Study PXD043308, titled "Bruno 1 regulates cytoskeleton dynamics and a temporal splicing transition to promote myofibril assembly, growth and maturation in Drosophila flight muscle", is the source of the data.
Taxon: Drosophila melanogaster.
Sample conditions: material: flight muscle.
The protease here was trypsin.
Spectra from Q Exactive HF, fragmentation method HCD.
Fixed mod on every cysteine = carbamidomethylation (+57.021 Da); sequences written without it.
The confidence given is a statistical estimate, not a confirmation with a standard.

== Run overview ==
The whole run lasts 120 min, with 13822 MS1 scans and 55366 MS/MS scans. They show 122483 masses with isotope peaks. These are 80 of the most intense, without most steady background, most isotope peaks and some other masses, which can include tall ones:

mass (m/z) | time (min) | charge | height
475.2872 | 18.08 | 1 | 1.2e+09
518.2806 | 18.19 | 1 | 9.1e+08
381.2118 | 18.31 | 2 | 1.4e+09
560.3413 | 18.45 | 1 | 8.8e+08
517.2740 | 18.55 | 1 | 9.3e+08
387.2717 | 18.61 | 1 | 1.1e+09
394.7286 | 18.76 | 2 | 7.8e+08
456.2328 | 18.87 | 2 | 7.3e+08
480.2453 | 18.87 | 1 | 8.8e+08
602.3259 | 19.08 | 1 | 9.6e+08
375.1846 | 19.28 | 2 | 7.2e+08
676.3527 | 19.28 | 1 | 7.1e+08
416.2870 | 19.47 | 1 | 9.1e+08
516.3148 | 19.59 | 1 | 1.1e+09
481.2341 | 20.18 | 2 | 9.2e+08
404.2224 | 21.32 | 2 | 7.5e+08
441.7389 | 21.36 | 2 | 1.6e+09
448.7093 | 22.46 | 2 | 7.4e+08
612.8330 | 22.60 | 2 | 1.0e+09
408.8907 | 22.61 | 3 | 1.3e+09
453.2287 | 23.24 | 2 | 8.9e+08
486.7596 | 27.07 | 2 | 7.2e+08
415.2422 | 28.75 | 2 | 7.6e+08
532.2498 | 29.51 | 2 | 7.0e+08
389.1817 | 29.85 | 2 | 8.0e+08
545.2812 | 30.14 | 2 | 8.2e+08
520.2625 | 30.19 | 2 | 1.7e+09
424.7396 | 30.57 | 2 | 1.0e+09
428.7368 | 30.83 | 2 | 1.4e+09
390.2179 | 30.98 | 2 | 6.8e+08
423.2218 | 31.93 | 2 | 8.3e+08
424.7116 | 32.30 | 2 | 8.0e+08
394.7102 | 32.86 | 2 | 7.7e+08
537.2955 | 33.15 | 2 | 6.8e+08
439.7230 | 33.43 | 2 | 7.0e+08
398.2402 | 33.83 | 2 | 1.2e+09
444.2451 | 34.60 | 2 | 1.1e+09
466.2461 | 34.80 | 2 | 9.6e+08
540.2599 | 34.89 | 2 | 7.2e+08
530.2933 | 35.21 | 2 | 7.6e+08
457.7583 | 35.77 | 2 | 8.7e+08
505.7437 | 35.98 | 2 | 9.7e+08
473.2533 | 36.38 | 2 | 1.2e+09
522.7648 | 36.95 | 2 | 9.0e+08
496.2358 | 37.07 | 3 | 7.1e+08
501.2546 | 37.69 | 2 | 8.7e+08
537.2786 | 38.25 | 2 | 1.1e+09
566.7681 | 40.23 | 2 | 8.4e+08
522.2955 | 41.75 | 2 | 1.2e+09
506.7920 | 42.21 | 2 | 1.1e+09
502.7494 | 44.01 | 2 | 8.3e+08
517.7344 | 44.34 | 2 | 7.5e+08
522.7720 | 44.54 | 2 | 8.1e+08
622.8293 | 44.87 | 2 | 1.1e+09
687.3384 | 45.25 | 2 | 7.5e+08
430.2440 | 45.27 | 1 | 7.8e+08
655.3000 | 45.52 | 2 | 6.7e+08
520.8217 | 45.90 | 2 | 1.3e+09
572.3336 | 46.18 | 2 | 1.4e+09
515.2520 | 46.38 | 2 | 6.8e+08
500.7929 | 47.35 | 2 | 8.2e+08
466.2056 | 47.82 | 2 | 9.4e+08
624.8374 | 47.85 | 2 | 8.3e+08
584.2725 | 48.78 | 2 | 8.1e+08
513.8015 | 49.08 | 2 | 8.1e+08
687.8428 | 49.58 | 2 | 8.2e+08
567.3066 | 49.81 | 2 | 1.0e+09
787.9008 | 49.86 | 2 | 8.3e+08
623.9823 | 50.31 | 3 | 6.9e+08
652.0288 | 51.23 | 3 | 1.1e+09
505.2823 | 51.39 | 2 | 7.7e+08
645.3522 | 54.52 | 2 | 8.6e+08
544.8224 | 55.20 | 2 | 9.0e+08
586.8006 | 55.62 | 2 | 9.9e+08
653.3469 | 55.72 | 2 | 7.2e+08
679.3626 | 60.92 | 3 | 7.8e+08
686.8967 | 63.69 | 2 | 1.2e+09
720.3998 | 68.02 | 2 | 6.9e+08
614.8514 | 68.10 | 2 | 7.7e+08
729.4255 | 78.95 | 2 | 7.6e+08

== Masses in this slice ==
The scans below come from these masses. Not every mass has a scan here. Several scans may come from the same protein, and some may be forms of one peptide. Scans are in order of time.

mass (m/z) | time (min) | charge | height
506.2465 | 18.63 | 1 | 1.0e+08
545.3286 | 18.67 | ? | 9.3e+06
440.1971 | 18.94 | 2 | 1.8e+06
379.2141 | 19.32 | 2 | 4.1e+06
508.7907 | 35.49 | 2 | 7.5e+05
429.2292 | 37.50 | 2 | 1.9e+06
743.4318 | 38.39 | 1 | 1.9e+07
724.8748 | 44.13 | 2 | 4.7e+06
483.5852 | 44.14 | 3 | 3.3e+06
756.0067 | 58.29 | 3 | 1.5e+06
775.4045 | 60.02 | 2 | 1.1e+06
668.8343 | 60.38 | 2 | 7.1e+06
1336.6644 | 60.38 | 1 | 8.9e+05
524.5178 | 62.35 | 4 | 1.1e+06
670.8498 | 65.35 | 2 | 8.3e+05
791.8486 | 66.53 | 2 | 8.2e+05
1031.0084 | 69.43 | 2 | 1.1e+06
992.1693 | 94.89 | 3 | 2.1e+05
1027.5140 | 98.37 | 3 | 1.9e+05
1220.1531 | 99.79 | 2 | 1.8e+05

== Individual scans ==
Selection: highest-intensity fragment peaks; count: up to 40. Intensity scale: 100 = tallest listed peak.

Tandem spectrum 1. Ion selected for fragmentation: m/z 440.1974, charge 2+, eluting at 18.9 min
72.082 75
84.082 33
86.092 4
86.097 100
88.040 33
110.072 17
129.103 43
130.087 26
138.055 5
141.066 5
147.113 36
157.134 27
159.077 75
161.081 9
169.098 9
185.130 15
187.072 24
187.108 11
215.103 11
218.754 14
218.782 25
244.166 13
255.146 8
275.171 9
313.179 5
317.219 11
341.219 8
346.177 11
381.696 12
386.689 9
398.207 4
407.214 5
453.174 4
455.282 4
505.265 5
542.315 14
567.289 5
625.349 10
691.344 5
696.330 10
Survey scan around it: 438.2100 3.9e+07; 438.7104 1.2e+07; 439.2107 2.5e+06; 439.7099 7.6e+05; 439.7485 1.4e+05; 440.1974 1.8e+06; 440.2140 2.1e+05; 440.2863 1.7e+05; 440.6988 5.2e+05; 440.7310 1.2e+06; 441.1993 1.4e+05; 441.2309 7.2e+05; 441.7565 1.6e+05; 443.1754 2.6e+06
ID: VDCTEAGK
P(correct): 0.95
From: Protein disulfide-isomerase (Q9TWZ1)
Annotation: {"V immonium": 72.082, "K-NH3 immonium": 84.082, "D immonium": 88.040, "y1-H2O": 129.103, "y1-NH3": 130.087, "y1": 147.113, "a2": 187.108, "b2": 215.103, "y3": 275.171, "y5": 505.265}

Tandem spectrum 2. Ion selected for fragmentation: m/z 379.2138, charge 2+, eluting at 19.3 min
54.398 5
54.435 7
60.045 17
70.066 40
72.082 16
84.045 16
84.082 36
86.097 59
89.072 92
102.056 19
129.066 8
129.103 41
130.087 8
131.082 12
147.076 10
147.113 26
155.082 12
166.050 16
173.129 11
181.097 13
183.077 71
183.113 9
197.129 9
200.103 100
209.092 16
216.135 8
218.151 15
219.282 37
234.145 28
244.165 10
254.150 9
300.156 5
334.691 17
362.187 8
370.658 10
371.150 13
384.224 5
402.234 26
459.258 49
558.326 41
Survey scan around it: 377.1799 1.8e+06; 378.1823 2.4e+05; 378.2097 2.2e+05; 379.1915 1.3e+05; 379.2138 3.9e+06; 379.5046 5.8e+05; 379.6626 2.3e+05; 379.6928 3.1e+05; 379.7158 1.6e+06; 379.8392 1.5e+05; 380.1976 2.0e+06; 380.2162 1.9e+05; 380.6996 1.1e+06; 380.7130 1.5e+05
ID: AQVGPASK
P(correct): 0.99
From: Protein disulfide-isomerase (Q9TWZ1)
Annotation: {"S immonium": 60.045, "P immonium": 70.066, "V immonium": 72.082, "Q-NH3 immonium": 84.045, "K-NH3 immonium": 84.082, "y1-H2O": 129.103, "y1-NH3": 130.087, "y1": 147.113, "int. GP": 155.082, "b2-NH3": 183.077, "b2": 200.103, "y2-H2O": 216.135, "y2": 234.145, "int. VGP": 254.150, "y7-H2O++": 334.691, "y4-H2O": 384.224, "y4": 402.234, "y5": 459.258, "y6": 558.326}

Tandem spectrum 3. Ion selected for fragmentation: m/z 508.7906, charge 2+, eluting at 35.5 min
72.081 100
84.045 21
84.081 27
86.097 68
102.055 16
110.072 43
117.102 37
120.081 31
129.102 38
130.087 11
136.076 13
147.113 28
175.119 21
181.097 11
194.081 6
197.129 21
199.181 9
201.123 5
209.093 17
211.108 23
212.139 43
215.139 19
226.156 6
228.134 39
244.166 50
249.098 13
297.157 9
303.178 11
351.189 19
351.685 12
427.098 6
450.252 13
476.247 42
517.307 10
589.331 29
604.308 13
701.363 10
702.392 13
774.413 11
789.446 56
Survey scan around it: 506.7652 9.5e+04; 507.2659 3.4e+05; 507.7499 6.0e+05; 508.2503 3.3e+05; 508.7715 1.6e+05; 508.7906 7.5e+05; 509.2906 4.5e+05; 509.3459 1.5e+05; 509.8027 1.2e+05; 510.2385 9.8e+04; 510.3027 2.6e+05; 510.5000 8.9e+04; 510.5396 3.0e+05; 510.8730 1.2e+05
ID: VQSLLGGNTK
P(correct): 0.90
From: DEAD box protein 21E2 (Dbp21E2, Q9VPT3)
Annotation: {"V immonium": 72.081, "Q-NH3 immonium": 84.045, "K-NH3 immonium": 84.081, "L/I immonium": 86.097, "y1-H2O": 129.102, "y1-NH3": 130.087, "y1": 147.113, "int. SL": 201.123, "b2-NH3": 211.108, "b2": 228.134, "b3-H2O": 297.157, "y9-H2O++": 450.252, "y5": 476.247, "y6": 589.331, "y8": 789.446}

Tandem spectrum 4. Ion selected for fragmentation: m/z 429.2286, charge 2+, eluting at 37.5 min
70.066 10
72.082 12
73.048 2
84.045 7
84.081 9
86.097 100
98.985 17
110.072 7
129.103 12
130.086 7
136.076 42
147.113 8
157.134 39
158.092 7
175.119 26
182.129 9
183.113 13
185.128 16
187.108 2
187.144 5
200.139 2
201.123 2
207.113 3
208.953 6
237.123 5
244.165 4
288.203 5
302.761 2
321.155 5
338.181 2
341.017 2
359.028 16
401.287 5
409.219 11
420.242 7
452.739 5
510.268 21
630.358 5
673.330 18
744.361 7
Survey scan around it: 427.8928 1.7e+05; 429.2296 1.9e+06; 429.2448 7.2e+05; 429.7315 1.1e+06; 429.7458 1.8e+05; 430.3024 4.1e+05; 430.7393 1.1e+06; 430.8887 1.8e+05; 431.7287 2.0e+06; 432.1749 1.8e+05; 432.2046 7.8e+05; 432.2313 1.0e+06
ID: LAYTAYR
P(correct): 0.99
From: Neprilysin-like 21 (Nepl21, Q9Y136)
Annotation: {"L/I immonium": 86.097, "Y immonium": 136.076, "a2": 157.134, "y1-NH3": 158.092, "y1": 175.119, "b2": 185.128, "y2-NH3": 321.155, "y2": 338.181, "y3": 409.219, "y4": 510.268, "y5": 673.330, "y6": 744.361}

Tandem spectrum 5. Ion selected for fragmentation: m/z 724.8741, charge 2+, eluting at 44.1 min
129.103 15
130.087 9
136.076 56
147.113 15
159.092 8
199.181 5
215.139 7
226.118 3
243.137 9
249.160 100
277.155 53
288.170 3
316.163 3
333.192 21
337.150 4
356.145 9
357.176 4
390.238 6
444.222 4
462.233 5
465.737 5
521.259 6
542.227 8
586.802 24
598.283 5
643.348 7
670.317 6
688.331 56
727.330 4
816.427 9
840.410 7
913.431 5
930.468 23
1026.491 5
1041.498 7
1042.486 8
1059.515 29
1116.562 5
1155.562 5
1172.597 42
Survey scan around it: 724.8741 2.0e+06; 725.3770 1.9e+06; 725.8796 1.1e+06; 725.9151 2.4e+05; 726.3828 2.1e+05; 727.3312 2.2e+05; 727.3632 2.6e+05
ID: YIIENKPEEWK
P(correct): 0.99
From: Ejaculatory bulb-specific protein 3 (EbpIII, Q9W1C9)
Annotation: {"y1-H2O": 129.103, "y1-NH3": 130.087, "Y immonium": 136.076, "y1": 147.113, "W immonium": 159.092, "int. IE-CO": 215.139, "int. IE": 243.137, "a2": 249.160, "b2": 277.155, "y2-NH3": 316.163, "y2": 333.192, "int. PEE": 356.145, "int. IEN": 357.176, "b3": 390.238, "y3-H2O": 444.222, "y3": 462.233, "y7++": 465.737, "y8-H2O++": 521.259, "int. PEEW": 542.227, "y9++": 586.802, "y10++": 643.348, "y5-H2O": 670.317, "y5": 688.331, "y6": 816.427, "y7": 930.468, "y8-H2O": 1041.498, "y8-NH3": 1042.486, "y8": 1059.515, "b9": 1116.562, "y9-NH3": 1155.562, "y9": 1172.597}

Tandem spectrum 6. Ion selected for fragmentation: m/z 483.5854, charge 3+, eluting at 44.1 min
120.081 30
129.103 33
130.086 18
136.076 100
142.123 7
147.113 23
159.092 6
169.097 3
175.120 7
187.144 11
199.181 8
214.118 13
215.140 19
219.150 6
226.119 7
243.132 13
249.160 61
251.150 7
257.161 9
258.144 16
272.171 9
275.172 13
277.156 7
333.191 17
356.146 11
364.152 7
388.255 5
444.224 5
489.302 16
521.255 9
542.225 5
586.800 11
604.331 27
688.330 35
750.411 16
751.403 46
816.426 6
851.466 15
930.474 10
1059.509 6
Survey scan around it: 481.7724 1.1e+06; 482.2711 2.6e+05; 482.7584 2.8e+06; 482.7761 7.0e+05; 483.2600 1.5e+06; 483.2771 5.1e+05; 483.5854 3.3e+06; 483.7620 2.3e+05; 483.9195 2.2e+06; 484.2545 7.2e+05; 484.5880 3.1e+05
Same neutral mass as scan 5, in a different charge state and at about the same time. The peaks in common include scan 5's b2, y1, y2, y5, y6, y7, y8 and y9++.
ID: YIIENKPEEWK
P(correct): 0.99
From: Ejaculatory bulb-specific protein 3 (EbpIII, Q9W1C9)
Annotation: {"y1-H2O": 129.103, "y1-NH3": 130.086, "Y immonium": 136.076, "y1": 147.113, "W immonium": 159.092, "int. IE-CO": 215.140, "int. IE": 243.132, "a2": 249.160, "b2": 277.156, "y2": 333.191, "int. PEE": 356.146, "y3-H2O": 444.224, "y8-H2O++": 521.255, "int. PEEW": 542.225, "y9++": 586.800, "y5": 688.330, "y6": 816.426, "y7": 930.474, "y8": 1059.509}

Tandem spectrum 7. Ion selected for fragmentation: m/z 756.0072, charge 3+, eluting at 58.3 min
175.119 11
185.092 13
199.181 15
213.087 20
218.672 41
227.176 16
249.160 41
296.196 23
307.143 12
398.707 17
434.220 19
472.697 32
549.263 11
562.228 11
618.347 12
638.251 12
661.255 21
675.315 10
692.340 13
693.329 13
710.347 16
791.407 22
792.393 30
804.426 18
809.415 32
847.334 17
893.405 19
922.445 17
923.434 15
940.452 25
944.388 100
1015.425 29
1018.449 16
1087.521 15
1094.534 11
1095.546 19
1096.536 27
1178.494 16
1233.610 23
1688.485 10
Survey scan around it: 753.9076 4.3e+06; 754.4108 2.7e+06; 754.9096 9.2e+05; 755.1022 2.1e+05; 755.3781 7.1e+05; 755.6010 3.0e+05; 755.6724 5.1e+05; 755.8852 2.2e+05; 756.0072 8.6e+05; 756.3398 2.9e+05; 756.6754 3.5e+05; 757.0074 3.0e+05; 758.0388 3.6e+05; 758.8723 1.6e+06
ID: QHETTLVMFYAPWCGHCK picked at isotope +1
P(correct): 0.99
From: Protein disulfide-isomerase (Q9TWZ1)
Annotation: {"y2": 307.143, "y7++": 472.697, "int. PWCGH": 638.251, "y5": 661.255, "b6-H2O": 692.340, "b6": 710.347, "b7-H2O": 791.407, "b7-NH3": 792.393, "b7": 809.415, "y6": 847.334, "b8-H2O": 922.445, "b8-NH3": 923.434, "b8": 940.452, "y7": 944.388, "y8": 1015.425, "b9": 1087.521, "y9": 1178.494}

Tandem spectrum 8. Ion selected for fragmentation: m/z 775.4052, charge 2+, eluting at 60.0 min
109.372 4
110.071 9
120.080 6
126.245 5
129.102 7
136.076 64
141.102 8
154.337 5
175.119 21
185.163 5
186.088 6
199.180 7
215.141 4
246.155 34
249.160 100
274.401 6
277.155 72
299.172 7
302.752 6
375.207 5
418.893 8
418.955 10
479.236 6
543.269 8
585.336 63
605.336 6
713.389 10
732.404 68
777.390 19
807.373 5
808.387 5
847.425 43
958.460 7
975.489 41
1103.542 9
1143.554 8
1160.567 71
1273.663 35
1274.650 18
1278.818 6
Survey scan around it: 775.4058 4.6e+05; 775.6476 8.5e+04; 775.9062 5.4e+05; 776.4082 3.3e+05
ID: IYLGQQDFPLEAR
P(correct): 0.99
From: Neprilysin-like 21 (Nepl21, Q9Y136)
Annotation: {"F immonium": 120.080, "Y immonium": 136.076, "y1": 175.119, "int. GQ": 186.088, "y2": 246.155, "a2": 249.160, "b2": 277.155, "int. LGQ": 299.172, "y8-H2O++": 479.236, "y9-H2O++": 543.269, "y5": 585.336, "y6": 732.404, "y7": 847.425, "y8-NH3": 958.460, "y8": 975.489, "y9": 1103.542, "y10-NH3": 1143.554, "y10": 1160.567, "y11": 1273.663}

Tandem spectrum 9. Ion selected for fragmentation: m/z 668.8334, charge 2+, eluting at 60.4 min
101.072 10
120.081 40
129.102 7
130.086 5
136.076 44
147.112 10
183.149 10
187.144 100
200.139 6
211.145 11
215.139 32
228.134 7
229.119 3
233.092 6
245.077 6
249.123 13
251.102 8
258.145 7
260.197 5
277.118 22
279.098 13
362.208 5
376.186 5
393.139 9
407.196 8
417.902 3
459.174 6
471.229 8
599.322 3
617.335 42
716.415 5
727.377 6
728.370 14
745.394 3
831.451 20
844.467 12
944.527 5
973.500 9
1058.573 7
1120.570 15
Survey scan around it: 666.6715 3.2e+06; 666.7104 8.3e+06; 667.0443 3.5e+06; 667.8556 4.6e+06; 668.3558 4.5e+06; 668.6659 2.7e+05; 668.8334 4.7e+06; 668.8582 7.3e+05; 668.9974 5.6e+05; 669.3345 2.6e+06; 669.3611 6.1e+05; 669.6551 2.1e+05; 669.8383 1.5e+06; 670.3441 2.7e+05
ID: YDNIDVDEILK
P(correct): 0.99
From: Ejaculatory bulb-specific protein 3 (EbpIII, Q9W1C9)
Annotation: {"y1-H2O": 129.102, "y1-NH3": 130.086, "Y immonium": 136.076, "y1": 147.112, "a2": 251.102, "y2": 260.197, "b2": 279.098, "b3": 393.139, "int. DVDE": 459.174, "y6": 716.415, "y7": 831.451, "y8": 944.527, "y9": 1058.573}
Probably co-isolated: TLFEVQPLMEK (2+), giving b2 215.139, b3 362.208, y3 407.196, y5 617.335, y6 745.394, y8 973.500, y9 1120.570

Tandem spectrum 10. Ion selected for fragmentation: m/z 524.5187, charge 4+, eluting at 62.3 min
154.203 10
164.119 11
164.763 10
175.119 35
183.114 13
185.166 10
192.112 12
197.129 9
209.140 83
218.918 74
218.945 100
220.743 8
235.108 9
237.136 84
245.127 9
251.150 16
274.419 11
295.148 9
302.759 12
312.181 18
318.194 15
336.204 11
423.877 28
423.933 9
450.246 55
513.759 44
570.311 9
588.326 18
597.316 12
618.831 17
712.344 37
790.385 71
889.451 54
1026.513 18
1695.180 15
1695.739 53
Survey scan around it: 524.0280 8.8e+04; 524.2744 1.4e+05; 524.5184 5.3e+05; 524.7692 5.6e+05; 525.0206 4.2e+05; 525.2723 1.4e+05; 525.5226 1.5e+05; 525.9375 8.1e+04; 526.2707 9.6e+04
ID: HVVNFDFPLHVSDYIHR
P(correct): 0.99
From: DEAD box protein 21E2 (Dbp21E2, Q9VPT3)
Annotation: {"y1": 175.119, "a2": 209.140, "b2": 237.136, "int. FP": 245.127, "int. LH": 251.150, "y2-NH3": 295.148, "y2": 312.181, "b3-H2O": 318.194, "b3": 336.204, "b4": 450.246, "y8++": 513.759, "y9++": 570.311, "y4": 588.326, "b5": 597.316, "y10++": 618.831, "b6": 712.344, "y6": 790.385, "y7": 889.451, "y8": 1026.513}

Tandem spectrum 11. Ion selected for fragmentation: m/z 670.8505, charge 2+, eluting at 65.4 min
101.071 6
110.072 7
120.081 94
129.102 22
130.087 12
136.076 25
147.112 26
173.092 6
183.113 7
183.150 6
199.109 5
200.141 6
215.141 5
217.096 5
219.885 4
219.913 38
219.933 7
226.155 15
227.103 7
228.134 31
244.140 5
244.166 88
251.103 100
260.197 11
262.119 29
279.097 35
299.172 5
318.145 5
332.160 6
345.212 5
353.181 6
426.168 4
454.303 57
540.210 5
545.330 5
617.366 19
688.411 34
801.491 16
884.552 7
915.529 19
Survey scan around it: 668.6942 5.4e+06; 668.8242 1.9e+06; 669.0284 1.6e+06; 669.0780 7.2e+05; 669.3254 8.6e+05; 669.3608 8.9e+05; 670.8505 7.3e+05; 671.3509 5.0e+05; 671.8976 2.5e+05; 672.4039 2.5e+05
ID: DYFNIAYPLPK
P(correct): 0.99
From: Puromycin-sensitive aminopeptidase (Psa-RC, E8NH92)
Annotation: {"F immonium": 120.081, "y1-H2O": 129.102, "y1-NH3": 130.087, "Y immonium": 136.076, "y1": 147.112, "int. NI-CO": 200.141, "y2-H2O": 226.155, "int. NI": 228.134, "y2": 244.166, "a2": 251.103, "int. FN": 262.119, "b2": 279.097, "int. NIA": 299.172, "int. AYP": 332.160, "b3": 426.168, "y4": 454.303, "b4": 540.210, "y5": 617.366, "y6": 688.411, "y7": 801.491, "y8": 915.529}

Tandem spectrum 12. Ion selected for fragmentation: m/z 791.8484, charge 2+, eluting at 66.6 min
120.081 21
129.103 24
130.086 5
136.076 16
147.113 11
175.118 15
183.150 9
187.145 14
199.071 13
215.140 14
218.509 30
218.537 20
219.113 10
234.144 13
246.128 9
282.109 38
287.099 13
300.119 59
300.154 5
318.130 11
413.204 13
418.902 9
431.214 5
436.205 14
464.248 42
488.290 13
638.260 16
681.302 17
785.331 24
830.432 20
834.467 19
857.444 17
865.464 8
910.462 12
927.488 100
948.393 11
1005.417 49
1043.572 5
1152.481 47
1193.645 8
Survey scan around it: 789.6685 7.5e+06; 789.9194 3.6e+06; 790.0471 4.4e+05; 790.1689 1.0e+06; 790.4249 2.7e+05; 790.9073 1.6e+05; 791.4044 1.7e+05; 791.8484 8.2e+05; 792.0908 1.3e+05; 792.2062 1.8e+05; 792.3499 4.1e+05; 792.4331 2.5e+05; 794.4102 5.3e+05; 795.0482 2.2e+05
ID: DTTLFGYFSDSDSK
P(correct): 0.99
From: Protein disulfide-isomerase (Q9TWZ1)
Annotation: {"F immonium": 120.081, "y1-H2O": 129.103, "y1-NH3": 130.086, "Y immonium": 136.076, "y1": 147.113, "int. TL-CO": 187.145, "b2-H2O": 199.071, "int. TL": 215.140, "y2": 234.144, "b3-H2O": 300.119, "b3": 318.130, "b4-H2O": 413.204, "b4": 431.214, "y4": 436.205, "y6": 638.260, "y7": 785.331, "y8": 948.393, "y9": 1005.417, "y10": 1152.481}

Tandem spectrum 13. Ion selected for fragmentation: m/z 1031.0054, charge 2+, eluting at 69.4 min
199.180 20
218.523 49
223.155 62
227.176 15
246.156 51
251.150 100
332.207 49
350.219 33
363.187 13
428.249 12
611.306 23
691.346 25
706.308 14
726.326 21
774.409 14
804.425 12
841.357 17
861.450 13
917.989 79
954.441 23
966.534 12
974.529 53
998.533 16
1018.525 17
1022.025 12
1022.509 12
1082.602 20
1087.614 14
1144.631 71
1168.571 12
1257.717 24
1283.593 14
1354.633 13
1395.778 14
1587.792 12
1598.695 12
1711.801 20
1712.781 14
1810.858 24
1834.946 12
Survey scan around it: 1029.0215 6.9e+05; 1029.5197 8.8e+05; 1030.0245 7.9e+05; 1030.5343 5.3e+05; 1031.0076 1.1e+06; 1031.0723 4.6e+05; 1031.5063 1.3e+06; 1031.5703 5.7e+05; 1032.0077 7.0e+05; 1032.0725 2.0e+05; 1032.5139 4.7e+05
ID: HLVLDEADTLLDDTFTDK
P(correct): 0.99
From: DEAD box protein 21E2 (Dbp21E2, Q9VPT3)
Annotation: {"int. LL-CO": 199.180, "a2": 223.155, "int. LL": 227.176, "b2": 251.150, "b3-H2O": 332.207, "b3": 350.219, "y3": 363.187, "y5": 611.306, "y6": 726.326, "y7": 841.357, "y8": 954.441, "y10": 1168.571, "y11": 1283.593, "y12": 1354.633, "y14": 1598.695, "y15": 1711.801, "y16": 1810.858}

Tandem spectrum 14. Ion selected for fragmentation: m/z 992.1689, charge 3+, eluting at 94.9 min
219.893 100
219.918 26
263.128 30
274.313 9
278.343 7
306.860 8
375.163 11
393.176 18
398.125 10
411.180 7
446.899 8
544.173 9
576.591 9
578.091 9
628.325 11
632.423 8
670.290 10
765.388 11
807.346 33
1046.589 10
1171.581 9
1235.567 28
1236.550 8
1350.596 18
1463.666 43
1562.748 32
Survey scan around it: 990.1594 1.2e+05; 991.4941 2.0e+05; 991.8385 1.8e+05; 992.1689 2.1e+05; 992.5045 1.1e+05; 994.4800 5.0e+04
ID: EPTTQITLNALDIVLDSVELHFECSK picked at isotope +2
P(correct): 0.40
Alternatives: EPTTQITLN(+0.98)ALDIVLDSVELHFECSK picked at isotope +1, 0.15
The 1 Da shift has two readings: isotope or deamidation.
From: Puromycin-sensitive aminopeptidase (Psa-RC, E8NH92), if the peptide is right
Annotation for the leading candidate: {"b4-H2O": 411.180, "y5": 670.290, "y6": 807.346, "y10": 1235.567, "y11": 1350.596, "y12": 1463.666, "y13": 1562.748}

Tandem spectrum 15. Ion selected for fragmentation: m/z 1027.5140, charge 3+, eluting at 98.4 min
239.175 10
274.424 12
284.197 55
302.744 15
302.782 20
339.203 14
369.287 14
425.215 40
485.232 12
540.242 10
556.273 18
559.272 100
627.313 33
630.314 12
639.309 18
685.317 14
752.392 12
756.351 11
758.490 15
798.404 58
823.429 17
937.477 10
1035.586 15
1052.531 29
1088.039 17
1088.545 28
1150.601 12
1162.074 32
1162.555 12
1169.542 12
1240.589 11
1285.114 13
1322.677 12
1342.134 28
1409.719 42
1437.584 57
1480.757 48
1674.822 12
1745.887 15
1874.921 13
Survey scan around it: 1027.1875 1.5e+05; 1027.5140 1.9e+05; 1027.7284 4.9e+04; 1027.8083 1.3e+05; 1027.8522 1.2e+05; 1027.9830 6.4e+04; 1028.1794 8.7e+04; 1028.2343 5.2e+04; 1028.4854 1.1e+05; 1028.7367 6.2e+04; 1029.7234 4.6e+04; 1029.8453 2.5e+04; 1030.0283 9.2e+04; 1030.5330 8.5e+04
ID: LGLIDDMFAMVQAGHASTADVLALVDSYR picked at isotope +1
P(correct): 0.98
From: Puromycin-sensitive aminopeptidase (Psa-RC, E8NH92)
Annotation: {"b3": 284.197, "y3": 425.215, "y4": 540.242, "y5": 639.309, "y6": 752.392, "y7": 823.429, "y18++": 937.477, "y9": 1035.586, "y20++": 1052.531, "y21++": 1088.039, "y21++ M+1": 1088.545, "y10": 1150.601, "y12": 1322.677, "y25++": 1342.134, "y13": 1409.719, "y14": 1480.757, "y16": 1674.822, "y17": 1745.887}

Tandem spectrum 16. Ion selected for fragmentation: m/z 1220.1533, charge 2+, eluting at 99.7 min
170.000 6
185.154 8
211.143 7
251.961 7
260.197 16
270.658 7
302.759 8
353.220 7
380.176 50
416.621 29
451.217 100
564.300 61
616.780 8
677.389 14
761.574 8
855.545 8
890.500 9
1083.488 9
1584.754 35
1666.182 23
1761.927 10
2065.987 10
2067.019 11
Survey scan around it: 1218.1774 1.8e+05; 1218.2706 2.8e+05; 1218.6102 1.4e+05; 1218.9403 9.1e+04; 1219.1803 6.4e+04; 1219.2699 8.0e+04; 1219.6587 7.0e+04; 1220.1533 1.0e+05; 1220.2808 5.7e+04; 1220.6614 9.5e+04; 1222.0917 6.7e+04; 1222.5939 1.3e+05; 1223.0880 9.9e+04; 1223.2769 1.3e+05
ID: unknown

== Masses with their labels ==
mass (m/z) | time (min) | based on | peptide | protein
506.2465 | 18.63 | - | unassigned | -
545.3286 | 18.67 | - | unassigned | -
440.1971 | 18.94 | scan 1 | VDCTEAGK | Protein disulfide-isomerase (Q9TWZ1)
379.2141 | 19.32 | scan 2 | AQVGPASK | Protein disulfide-isomerase (Q9TWZ1)
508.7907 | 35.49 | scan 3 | VQSLLGGNTK | Dbp21E2
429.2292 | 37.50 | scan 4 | LAYTAYR | Nepl21
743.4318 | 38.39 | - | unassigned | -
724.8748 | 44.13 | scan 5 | YIIENKPEEWK | EbpIII
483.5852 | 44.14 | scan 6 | YIIENKPEEWK | EbpIII
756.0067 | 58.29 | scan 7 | QHETTLVMFYAPWCGHCK picked at isotope +1 | Protein disulfide-isomerase (Q9TWZ1)
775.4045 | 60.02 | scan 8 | IYLGQQDFPLEAR | Nepl21
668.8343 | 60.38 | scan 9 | YDNIDVDEILK | EbpIII
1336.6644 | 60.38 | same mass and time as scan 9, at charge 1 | YDNIDVDEILK | EbpIII
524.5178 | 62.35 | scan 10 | HVVNFDFPLHVSDYIHR | Dbp21E2
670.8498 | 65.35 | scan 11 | DYFNIAYPLPK | Psa-RC
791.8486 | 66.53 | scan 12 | DTTLFGYFSDSDSK | Protein disulfide-isomerase (Q9TWZ1)
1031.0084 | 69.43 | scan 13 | HLVLDEADTLLDDTFTDK | Dbp21E2
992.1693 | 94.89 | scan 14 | EPTTQITLNALDIVLDSVELHFECSK picked at isotope +2 (only a guess) | Psa-RC, if the peptide is right
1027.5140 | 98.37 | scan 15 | LGLIDDMFAMVQAGHASTADVLALVDSYR picked at isotope +1 | Psa-RC
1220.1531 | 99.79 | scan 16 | unassigned | -

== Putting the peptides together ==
- Scans 1, 2, 7 and 12: 4 peptides of Protein disulfide-isomerase (Q9TWZ1). These scans cover residues 38-55, 80-87, 128-135 and 151-164 of its 489 residues.
- Scans 3, 10 and 13: 3 peptides of DEAD box protein 21E2 (Dbp21E2, Q9VPT3). These scans cover residues 215-224, 261-278 and 437-453 of its 536 residues.
- Scans 4 and 8: 2 peptides of Neprilysin-like 21 (Nepl21, Q9Y136). These scans cover residues 203-215 and 605-611 of its 707 residues.
- Scans 5, 6 and 9: 2 peptides of Ejaculatory bulb-specific protein 3 (EbpIII, Q9W1C9). These scans cover residues 25-35 and 89-99 of its 126 residues.
- Scans 11 and 15: 2 peptides of Puromycin-sensitive aminopeptidase (Psa-RC, E8NH92). These scans cover residues 457-467 and 779-807 of its 1075 residues. Scan 14 may belong here too.